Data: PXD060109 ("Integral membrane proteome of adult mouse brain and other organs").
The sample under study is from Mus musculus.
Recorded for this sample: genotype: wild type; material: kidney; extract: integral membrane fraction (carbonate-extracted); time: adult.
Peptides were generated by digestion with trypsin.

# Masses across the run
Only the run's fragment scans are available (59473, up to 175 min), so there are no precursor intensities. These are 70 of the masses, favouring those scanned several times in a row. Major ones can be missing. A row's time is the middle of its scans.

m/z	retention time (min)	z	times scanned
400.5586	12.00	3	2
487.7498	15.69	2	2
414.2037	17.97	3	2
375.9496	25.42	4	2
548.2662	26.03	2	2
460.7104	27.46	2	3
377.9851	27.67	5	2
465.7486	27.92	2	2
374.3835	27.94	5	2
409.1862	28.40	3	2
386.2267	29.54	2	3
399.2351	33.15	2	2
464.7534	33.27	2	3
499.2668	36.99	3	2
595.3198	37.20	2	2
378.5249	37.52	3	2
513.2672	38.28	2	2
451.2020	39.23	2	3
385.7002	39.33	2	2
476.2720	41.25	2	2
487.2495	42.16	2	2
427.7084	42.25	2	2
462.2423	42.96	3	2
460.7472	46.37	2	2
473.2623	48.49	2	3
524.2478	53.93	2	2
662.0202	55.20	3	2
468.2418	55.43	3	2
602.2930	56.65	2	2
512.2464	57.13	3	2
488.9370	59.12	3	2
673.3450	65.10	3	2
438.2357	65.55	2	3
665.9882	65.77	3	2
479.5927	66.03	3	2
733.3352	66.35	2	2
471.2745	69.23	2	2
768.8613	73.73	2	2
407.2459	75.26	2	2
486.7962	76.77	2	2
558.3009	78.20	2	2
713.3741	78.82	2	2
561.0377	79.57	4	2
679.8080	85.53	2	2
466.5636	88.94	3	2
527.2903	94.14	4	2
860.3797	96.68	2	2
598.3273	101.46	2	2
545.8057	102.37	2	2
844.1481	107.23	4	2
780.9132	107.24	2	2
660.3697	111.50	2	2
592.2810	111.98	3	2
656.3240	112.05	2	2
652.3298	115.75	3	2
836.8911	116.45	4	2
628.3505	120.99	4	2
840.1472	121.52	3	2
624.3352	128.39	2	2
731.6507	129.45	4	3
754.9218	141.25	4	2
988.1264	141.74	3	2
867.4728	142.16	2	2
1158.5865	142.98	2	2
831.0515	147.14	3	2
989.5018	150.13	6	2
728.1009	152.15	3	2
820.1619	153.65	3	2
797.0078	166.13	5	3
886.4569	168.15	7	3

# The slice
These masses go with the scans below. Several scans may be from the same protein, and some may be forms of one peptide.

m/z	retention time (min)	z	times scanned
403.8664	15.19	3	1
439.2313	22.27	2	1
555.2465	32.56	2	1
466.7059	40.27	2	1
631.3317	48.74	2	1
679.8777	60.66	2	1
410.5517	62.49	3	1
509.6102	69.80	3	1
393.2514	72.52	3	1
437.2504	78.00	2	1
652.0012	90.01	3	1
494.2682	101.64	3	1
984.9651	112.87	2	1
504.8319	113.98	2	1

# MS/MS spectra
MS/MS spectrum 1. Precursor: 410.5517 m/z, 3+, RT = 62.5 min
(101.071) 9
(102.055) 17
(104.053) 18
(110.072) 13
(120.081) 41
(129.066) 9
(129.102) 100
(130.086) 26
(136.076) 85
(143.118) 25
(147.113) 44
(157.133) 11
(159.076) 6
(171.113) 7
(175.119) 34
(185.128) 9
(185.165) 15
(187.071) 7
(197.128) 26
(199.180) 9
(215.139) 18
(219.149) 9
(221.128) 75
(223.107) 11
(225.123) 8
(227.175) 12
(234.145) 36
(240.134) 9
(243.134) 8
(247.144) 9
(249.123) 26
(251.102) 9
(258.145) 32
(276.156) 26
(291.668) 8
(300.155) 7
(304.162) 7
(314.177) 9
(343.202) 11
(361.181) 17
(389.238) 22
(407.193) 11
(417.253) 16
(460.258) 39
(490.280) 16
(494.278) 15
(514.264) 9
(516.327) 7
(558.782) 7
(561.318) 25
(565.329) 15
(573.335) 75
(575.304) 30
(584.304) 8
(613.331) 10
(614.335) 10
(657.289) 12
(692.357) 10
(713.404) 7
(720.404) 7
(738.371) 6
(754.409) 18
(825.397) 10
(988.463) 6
Peaks accounted for:
147.113,y1 +K
276.156,y2 +E
389.238,y3 +L
575.304,y5 +DA
738.371,y6 +Y
825.397,y7 +S
988.463,y8 +Y
558.782,y9^2+ +K
129.102,y1-H2O
130.086,y1-NH3
258.145,y2-H2O
300.155,internal-DAL
102.055,imm. E
136.076,imm. Y
Top hit: IKYSYDALEK
Conf.: very strong
Runners-up: none

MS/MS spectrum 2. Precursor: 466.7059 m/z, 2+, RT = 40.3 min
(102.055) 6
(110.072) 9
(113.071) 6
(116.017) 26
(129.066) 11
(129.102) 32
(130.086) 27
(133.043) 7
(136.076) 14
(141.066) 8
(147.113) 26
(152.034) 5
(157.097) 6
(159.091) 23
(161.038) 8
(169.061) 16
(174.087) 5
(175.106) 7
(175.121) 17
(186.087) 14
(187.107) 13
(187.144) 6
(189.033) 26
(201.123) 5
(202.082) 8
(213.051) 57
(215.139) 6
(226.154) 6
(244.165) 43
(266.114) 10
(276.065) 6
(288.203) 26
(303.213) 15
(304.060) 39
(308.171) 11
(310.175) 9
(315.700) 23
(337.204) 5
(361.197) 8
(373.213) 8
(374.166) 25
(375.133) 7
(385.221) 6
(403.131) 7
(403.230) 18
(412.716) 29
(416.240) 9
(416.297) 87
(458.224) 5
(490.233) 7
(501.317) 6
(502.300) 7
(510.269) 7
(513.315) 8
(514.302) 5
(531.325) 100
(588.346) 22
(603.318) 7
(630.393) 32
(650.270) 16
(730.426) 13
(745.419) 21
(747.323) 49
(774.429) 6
Peaks accounted for:
175.121,y1 +R
361.197,y2 +W
650.270,y4 +C(cam)E
747.323,y5 +P
374.166,y5^2+
186.087,b2 +GQ
169.061,b2-NH3
266.114,b3-NH3
102.055,imm. E
133.043,imm. C(cam)
159.091,imm. W
Top hit: GQPC(cam)EWR
Conf.: very strong
Runners-up: none

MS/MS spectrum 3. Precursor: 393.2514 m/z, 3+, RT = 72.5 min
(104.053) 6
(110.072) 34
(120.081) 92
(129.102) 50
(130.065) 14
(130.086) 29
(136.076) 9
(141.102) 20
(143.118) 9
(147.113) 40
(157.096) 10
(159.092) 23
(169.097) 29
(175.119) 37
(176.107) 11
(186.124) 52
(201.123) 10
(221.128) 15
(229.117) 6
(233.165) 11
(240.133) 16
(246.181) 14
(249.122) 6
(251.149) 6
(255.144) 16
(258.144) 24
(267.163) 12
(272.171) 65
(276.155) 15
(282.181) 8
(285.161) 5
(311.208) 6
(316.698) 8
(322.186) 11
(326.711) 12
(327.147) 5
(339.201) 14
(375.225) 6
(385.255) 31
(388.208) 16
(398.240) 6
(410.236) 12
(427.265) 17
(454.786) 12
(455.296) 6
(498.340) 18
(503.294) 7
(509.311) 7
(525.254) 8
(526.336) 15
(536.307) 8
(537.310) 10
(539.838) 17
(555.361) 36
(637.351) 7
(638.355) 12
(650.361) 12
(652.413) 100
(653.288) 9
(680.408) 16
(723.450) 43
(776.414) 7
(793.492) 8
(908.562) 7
Peaks accounted for:
175.119,y1 +R
272.171,y2 +P
385.255,y3 +I
498.340,y4 +I
555.361,y5 +G
652.413,y6 +P
326.711,y6^2+
723.450,y7 +A
908.562,y8 +K(cam)
454.786,y8^2+
539.838,y10^2+ +GL
157.096,b2 +VG
455.296,b4 +LK(cam)
526.336,b5 +A
680.408,b7 +PG
793.492,b8 +I
255.144,y2-NH3
509.311,b5-NH3
129.102,a2
141.102,internal-AP-CO
169.097,internal-AP
339.201,internal-APGI
427.265,internal-GLK(cam)A
Top hit: VGLK(cam)APGIIPR
Conf.: strong
Runners-up: none

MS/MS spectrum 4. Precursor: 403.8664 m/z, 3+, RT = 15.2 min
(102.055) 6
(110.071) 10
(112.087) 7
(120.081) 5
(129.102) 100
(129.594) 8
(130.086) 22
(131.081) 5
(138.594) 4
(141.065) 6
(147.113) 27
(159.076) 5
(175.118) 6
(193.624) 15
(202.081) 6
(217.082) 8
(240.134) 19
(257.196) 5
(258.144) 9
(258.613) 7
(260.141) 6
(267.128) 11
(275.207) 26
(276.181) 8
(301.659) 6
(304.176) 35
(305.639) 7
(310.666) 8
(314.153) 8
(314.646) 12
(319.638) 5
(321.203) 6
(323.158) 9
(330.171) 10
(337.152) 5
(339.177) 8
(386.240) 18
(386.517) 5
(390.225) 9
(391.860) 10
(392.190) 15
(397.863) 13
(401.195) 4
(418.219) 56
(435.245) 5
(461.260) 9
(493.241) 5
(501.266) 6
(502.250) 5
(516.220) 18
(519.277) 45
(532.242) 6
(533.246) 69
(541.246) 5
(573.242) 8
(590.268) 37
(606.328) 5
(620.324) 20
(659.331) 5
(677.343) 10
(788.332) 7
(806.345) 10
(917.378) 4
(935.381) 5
Peaks accounted for:
147.113,y1 +K
275.207,y2 +K
519.277,y4 +DE
260.141,y4^2+
620.324,y5 +T
310.666,y5^2+
677.343,y6 +G
339.177,y6^2+
304.176,b2 +RF
418.219,b3 +N
533.246,b4 +D
267.128,b4^2+
590.268,b5 +G
806.345,b7 +TD
935.381,b8 +E
532.242,b9^2+ +K
129.102,y1-H2O
130.086,y1-NH3
257.196,y2-H2O
129.594,y2-NH3^2+
386.240,y3-H2O
193.624,y3-H2O^2+
501.266,y4-H2O
502.250,y4-NH3
301.659,y5-H2O^2+
659.331,y6-H2O
330.171,y6-H2O^2+
401.195,b3-NH3
516.220,b4-NH3
258.613,b4-NH3^2+
573.242,b5-NH3
337.152,b6-H2O^2+
788.332,b7-H2O
917.378,b8-H2O
276.181,a2
390.225,a3
397.863,precursor-H2O^3+
131.081,internal-GT-CO
141.065,internal-GT-H2O
159.076,internal-GT
217.082,internal-TD
240.134,internal-EK-H2O
258.144,internal-EK
102.055,imm. E
112.087,imm. R-NH3
120.081,imm. F
Top hit: RFNDGTDEKK
Conf.: very strong
Runners-up: none

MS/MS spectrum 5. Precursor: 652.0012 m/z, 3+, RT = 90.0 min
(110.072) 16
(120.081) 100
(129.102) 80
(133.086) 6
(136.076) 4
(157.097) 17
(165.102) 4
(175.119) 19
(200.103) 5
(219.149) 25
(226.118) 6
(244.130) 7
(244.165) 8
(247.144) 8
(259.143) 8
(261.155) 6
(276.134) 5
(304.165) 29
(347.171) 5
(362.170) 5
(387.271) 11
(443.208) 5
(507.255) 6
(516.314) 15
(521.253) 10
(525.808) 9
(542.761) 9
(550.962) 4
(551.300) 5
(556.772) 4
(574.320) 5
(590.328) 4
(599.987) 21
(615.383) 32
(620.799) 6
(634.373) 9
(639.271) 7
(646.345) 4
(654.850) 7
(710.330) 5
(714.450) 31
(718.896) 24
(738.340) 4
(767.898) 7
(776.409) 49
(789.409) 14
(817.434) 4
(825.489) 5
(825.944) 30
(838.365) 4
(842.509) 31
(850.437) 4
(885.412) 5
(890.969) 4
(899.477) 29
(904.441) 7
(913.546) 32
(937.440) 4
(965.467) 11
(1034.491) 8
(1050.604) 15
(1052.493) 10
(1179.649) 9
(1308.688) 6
Peaks accounted for:
261.155,y2 +NK
574.320,y5 +EAL
789.409,y7 +SQ
634.373,b6
850.437,b8 +SE
965.467,b9 +D
1052.493,b10 +S
904.441,b17^2+
129.102,y1-H2O
244.130,y2-NH3
1034.491,b10-H2O
Top hit: LN(-nh3)GRPISEDSLSQEALNK
Conf.: very weak
Runners-up: none

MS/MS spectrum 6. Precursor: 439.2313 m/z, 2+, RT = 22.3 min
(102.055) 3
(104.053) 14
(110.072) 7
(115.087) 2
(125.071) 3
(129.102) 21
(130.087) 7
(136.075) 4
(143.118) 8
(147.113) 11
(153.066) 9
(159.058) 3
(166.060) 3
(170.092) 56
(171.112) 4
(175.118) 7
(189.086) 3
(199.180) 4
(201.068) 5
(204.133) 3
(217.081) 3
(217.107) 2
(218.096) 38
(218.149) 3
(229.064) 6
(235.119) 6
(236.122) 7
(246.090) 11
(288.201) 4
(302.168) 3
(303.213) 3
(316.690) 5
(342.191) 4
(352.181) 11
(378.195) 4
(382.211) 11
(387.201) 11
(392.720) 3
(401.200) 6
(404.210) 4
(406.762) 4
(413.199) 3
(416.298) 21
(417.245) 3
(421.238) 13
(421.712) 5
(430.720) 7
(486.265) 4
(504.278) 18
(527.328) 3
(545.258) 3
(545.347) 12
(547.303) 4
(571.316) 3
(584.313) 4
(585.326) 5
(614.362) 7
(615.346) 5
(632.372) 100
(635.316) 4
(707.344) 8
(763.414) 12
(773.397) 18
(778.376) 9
Peaks accounted for:
147.113,y1 +K
303.213,y2 +R
416.298,y3 +I
632.372,y5 +SE
316.690,y5^2+
763.414,y6 +M
382.211,y6^2+
246.090,b2 +NM
129.102,y1-H2O
130.087,y1-NH3
527.328,y4-H2O
614.362,y5-H2O
615.346,y5-NH3
229.064,b2-NH3
218.096,a2
430.720,precursor-NH3^2+
189.086,internal-SE-CO
217.081,internal-SE
486.265,internal-SEIR
102.055,imm. E
104.053,imm. M
Top hit: NMSEIRK
Conf.: very strong
Runners-up: none

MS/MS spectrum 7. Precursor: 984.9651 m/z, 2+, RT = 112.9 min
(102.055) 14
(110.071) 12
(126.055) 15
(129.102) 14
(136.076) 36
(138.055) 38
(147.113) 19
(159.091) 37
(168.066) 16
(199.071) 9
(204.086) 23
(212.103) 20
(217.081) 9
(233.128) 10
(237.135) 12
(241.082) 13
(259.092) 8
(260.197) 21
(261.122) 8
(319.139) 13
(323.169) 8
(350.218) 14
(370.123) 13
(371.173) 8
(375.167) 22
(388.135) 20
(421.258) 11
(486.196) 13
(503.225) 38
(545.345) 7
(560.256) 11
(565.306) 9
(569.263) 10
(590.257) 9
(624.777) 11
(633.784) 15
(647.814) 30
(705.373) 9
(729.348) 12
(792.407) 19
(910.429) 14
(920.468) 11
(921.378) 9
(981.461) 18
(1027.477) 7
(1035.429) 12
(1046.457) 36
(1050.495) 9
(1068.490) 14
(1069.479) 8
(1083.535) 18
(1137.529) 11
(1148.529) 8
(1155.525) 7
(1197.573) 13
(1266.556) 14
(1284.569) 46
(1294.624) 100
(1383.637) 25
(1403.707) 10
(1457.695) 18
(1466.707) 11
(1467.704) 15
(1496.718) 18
Peaks accounted for:
319.139,y2 +WN
503.225,y4 +PS
237.135,b2 +VH
350.218,b3 +L
421.258,b4 +A
1466.707,b13
486.196,y4-NH3
921.378,y8-H2O
910.429,b16-NH3^2+
323.169,internal-PPQ
371.173,internal-PSW
110.071,imm. H
136.076,imm. Y
159.091,imm. W
1467.704,b13 isotope
Top hit: VHLAPPQTWTGYDPSWN
Conf.: strong
Runners-up: none
Likely co-fragmented peptide: GSAVIHTDEASSEVLYPNYQSC(cam)WVLK, charge 3, m/z 985.14; its peaks: y1 147.113, y2 260.197, y4 545.345, b6 565.306, y5 705.373, y6 792.407, y7 920.468, b10 981.461, b11 1068.490, y8 1083.535, b12 1155.525, y9 1197.573, b13 1284.569, y10 1294.624, b14 1383.637, y11 1457.695, b15 1496.718

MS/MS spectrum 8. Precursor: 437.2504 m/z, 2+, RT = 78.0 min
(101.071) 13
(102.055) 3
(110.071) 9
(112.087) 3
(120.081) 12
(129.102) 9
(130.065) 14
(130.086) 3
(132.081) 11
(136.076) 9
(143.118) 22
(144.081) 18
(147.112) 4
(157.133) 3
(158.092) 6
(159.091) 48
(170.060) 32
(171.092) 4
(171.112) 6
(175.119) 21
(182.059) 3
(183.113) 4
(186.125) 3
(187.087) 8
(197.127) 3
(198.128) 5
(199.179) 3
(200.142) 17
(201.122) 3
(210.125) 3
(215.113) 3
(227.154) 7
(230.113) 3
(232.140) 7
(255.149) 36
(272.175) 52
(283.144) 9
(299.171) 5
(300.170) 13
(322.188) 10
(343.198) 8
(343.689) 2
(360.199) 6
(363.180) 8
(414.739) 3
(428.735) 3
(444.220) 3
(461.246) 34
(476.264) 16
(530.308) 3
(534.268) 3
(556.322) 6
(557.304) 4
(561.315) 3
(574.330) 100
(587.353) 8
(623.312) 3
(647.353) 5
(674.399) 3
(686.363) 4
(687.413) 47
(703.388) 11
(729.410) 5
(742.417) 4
Peaks accounted for:
175.119,y1 +R
232.140,y2 +G
360.199,y3 +Q
461.246,y4 +T
574.330,y5 +L
687.413,y6 +L
300.170,b2 +WL
158.092,y1-NH3
215.113,y2-NH3
444.220,y4-NH3
556.322,y5-H2O
557.304,y5-NH3
272.175,a2
428.735,precursor-NH3^2+
230.113,internal-TQ
343.198,internal-LTQ
101.071,imm. Q
112.087,imm. R-NH3
159.091,imm. W
Top hit: WLLTQGR
Conf.: very strong
Runners-up: none

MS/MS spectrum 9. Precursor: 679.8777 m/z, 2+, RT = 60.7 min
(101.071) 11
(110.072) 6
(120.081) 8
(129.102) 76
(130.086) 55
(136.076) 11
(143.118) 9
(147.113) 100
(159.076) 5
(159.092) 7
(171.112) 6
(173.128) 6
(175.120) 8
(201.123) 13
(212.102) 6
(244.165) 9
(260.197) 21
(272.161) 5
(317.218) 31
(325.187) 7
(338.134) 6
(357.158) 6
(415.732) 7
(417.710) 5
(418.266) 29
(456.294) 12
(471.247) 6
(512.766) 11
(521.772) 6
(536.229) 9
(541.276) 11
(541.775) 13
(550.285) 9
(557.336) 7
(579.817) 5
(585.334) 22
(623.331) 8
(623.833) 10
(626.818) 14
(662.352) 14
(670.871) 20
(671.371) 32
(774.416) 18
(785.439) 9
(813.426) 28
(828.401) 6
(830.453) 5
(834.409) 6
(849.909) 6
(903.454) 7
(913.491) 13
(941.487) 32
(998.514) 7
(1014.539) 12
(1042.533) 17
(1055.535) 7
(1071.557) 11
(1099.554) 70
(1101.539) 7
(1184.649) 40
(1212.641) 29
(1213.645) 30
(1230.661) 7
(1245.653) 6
Peaks accounted for:
147.113,y1 +K
260.197,y2 +I
317.218,y3 +G
418.266,y4 +T
774.416,y7 +PMQ
903.454,y8 +E
579.817,y10^2+ +VR
1245.653,y11 +S
623.331,y11^2+
201.123,b2 +IS
456.294,b4 +VR
585.334,b5 +E
813.426,b7 +PM
941.487,b8 +Q
471.247,b8^2+
1042.533,b9 +T
521.772,b9^2+
1099.554,b10 +G
550.285,b10^2+
1212.641,b11 +I
129.102,y1-H2O
130.086,y1-NH3
512.766,b9-H2O^2+
541.276,b10-H2O^2+
173.128,a2
913.491,a8
1014.539,a9
1071.557,a10
1184.649,a11
670.871,precursor-H2O^2+
143.118,internal-GI-CO
159.076,internal-TG
171.112,internal-GI
272.161,internal-TGI
357.158,internal-PMQ
101.071,imm. Q
541.775,b10-H2O^2+ isotope
623.833,y11^2+ isotope
1213.645,b11 isotope
Top hit: ISVREPMQTGIK
Conf.: very strong
Runners-up: none

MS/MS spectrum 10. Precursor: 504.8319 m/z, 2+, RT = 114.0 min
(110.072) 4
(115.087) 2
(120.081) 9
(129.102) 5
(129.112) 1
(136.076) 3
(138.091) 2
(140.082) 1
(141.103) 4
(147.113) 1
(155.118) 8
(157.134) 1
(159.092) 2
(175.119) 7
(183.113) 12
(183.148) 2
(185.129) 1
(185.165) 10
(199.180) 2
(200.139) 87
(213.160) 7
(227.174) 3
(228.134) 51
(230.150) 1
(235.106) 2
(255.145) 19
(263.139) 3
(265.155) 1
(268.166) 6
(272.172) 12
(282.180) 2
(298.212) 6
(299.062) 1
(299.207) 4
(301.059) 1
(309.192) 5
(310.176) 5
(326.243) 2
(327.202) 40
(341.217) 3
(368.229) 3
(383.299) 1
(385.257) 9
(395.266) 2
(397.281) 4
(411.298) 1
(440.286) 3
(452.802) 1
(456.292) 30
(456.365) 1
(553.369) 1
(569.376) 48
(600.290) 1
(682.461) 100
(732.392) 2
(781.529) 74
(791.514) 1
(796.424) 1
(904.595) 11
Peaks accounted for:
175.119,y1 +R
272.172,y2 +P
385.257,y3 +L
456.292,y4 +A
569.376,y5 +L
682.461,y6 +L
781.529,y7 +V
228.134,b2 +NL
327.202,b3 +V
440.286,b4 +L
553.369,b5 +L
255.145,y2-NH3
368.229,y3-NH3
309.192,b3-H2O
310.176,b3-NH3
200.139,a2
299.207,a3
157.134,internal-LA-CO
185.129,internal-LA
185.165,internal-LV-CO
199.180,internal-LL-CO
213.160,internal-LV
227.174,internal-LL
282.180,internal-ALP
298.212,internal-LLA
326.243,internal-LVL
395.266,internal-LALP
397.281,internal-VLLA
411.298,internal-LLAL
129.112,imm. R
Top hit: NLVLLALPR
Conf.: very strong
Runners-up: none

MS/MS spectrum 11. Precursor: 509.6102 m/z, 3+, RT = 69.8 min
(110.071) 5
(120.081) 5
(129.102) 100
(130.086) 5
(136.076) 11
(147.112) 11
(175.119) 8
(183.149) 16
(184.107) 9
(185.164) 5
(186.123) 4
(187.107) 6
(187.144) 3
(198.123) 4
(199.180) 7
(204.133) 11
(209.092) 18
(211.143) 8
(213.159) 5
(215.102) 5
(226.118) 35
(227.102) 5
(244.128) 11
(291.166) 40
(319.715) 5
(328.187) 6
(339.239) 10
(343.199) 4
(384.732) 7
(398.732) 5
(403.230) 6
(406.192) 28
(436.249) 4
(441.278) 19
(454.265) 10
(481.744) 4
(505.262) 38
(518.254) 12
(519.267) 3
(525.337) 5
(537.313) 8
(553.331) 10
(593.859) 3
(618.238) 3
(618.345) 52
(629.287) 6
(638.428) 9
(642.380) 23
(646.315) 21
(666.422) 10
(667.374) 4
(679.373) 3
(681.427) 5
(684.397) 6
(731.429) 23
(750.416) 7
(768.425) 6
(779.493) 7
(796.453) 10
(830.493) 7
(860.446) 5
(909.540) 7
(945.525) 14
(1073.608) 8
Peaks accounted for:
175.119,y1 +R
403.230,y3 +VE
518.254,y4 +D
646.315,y5 +Q
860.446,y7 +TI
441.278,b4
667.374,b6 +PE
768.425,b7 +T
629.287,y5-NH3
750.416,b7-H2O
Top hit: KAQLPETIQDVER
Conf.: strong
Runners-up: none
Likely co-fragmented peptide: DKPLKDVIIVDSGK, charge 3, m/z 509.63; its peaks: y1 147.112, y2 204.133, b2 244.128, y3 291.166, y4 406.192, b4 454.265, y5 505.262, y6 618.345, y7 731.429, b7 796.453, y8 830.493, b8 909.540, y9 945.525

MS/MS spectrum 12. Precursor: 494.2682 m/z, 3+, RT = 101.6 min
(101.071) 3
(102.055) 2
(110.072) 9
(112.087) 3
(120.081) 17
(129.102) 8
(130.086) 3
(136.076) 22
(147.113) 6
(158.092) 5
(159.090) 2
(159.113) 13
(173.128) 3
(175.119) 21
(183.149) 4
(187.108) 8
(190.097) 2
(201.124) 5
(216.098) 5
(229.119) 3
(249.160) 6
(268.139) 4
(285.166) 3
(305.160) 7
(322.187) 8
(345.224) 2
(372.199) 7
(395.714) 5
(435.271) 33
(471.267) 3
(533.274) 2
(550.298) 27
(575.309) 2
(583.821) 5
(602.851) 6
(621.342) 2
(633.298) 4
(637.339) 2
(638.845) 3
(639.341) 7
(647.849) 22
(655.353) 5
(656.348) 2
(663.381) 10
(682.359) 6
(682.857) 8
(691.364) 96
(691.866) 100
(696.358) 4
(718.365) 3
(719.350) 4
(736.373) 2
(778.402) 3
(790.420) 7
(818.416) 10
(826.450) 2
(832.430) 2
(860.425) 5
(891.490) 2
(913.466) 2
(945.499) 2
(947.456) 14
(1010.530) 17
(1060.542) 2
Peaks accounted for:
175.119,y1 +R
322.187,y2 +F
435.271,y3 +L
550.298,y4 +D
663.381,y5 +L
826.450,y6 +Y
1010.530,y8 +PS
583.821,y9^2+ +R
647.849,y10^2+ +Q
691.364,y11^2+ +S
187.108,b2 +VS
471.267,b4 +QR
655.353,b6 +PS
818.416,b7 +Y
158.092,y1-NH3
305.160,y2-NH3
533.274,y4-NH3
575.309,y9-NH3^2+
638.845,y10-H2O^2+
639.341,y10-NH3^2+
682.359,y11-H2O^2+
682.857,y11-NH3^2+
637.339,b6-H2O
159.113,a2
790.420,a7
201.124,internal-LD-CO
216.098,internal-SQ
229.119,internal-LD
285.166,internal-QR
372.199,internal-SQR
101.071,imm. Q
112.087,imm. R-NH3
120.081,imm. F
136.076,imm. Y
691.866,y11^2+ isotope
Top hit: VSQRPSYLDLFR
Conf.: very strong
Runners-up: none

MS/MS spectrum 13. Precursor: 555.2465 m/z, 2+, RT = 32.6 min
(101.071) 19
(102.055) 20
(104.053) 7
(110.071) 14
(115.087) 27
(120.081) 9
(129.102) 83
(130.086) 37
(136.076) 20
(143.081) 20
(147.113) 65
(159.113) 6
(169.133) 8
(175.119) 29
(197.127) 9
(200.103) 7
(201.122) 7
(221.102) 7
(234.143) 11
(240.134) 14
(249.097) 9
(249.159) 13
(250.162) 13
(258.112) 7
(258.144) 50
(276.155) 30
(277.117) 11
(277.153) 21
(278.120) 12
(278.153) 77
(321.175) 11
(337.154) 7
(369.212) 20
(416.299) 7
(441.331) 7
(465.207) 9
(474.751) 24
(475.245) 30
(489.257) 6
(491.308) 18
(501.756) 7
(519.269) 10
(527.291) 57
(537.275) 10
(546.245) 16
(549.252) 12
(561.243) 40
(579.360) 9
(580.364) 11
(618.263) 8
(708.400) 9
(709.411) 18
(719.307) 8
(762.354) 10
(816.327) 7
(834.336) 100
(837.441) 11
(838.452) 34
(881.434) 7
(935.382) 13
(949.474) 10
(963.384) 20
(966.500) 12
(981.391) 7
Peaks accounted for:
147.113,y1 +K
276.155,y2 +E
549.252,y5 +GTD
561.243,b4
618.263,b5 +G
719.307,b6 +T
834.336,b7 +D
963.384,b8 +E
129.102,y1-H2O
130.086,y1-NH3
258.144,y2-H2O
816.327,b7-H2O
935.382,a8
546.245,precursor-H2O^2+
102.055,imm. E
120.081,imm. F
Top hit: (fo)-RFNDGTDEK
Conf.: moderate
Runners-up: none

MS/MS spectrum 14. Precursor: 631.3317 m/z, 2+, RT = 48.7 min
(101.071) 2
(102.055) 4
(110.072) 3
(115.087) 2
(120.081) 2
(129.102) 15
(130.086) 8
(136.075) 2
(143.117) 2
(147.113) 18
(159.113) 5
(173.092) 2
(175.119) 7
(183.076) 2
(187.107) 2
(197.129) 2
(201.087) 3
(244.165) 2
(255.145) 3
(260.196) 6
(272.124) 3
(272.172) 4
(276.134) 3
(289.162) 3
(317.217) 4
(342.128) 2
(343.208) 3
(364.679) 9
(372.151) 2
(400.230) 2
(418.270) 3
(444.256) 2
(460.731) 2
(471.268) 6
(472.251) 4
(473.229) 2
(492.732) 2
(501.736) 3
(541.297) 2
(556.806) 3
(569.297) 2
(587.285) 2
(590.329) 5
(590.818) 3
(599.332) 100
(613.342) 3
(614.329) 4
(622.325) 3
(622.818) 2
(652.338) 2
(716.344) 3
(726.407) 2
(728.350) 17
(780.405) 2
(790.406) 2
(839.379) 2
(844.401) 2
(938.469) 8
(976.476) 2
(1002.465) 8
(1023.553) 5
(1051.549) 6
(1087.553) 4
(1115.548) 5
Compared with scan 9, the neutral mass is about 97.09 Da lighter. Recurring here: scan 9's y1, y2, y3 and y4. Moved by the same mass, divided by the ion's charge: scan 9's b7 to 716.344 (b6 here), b8 to 844.401 (b7 here), b9^2+ to 473.229 (b8^2+ here), b10 to 1002.465 (b9 here), b10^2+ to 501.736 (b9^2+ here).
Peaks accounted for:
147.113,y1 +K
260.196,y2 +I
317.217,y3 +G
418.270,y4 +T
790.406,y7 +PM(ox)Q
187.107,b2 +SV
343.208,b3 +R
472.251,b4 +E
569.297,b5 +P
716.344,b6 +M(ox)
844.401,b7 +Q
473.229,b8^2+ +T
1002.465,b9 +G
501.736,b9^2+
1115.548,b10 +I
129.102,y1-H2O
130.086,y1-NH3
652.338,b6-CH4SO
938.469,b9-CH4SO
492.732,b9-H2O^2+
1051.549,b10-CH4SO
159.113,a2
444.256,a4
1087.553,a10
599.332,precursor-CH4SO^2+
622.325,precursor-H2O^2+
622.818,precursor-NH3^2+
101.071,imm. Q
102.055,imm. E
Top hit: SVREPM(ox)QTGIK
Conf.: strong
Runners-up: none

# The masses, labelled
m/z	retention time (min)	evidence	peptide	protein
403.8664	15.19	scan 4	RFNDGTDEKK	Atp5f1a
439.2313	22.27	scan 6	NMSEIRK	Atp13a1
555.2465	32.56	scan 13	(fo)-RFNDGTDEK (uncertain)	Atp5f1a, if the peptide is right
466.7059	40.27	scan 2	GQPC(cam)EWR	Atp13a1
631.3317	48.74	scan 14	SVREPM(ox)QTGIK	Atp5f1a
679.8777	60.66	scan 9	ISVREPMQTGIK	Atp5f1a
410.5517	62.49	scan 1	IKYSYDALEK	Atp13a1
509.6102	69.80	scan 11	KAQLPETIQDVER	Slc22a7
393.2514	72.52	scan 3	VGLK(cam)APGIIPR	Atp5f1a
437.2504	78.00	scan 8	WLLTQGR	Slc22a7
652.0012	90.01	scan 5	LN(-nh3)GRPISEDSLSQEALNK (only a guess)	Slc22a7, if the peptide is right
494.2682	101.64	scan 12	VSQRPSYLDLFR	Slc22a7
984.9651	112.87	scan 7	VHLAPPQTWTGYDPSWN	Mgat1
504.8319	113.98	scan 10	NLVLLALPR	Slc22a7

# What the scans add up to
- Scans 1, 2 and 6: 3 peptides of Endoplasmic reticulum transmembrane helix translocase (Atp13a1, Q9EPE9). These scans cover residues 174-183, 284-290 and 776-782 of its 1200 residues.
- Scans 3, 4, 9 and 14: 4 peptides of ATP synthase F(1) complex subunit alpha, mitochondrial (Atp5f1a, Q03265). These scans cover residues 172-194 and 231-240 of its 553 residues. Scan 13 may belong here too.
- Scans 8, 10, 11 and 12: 4 peptides of Solute carrier family 22 member 7 (Slc22a7, Q91WU2). These scans cover residues 20-28, 282-288, 326-337 and 515-527 of its 540 residues. Scan 5 may belong here too.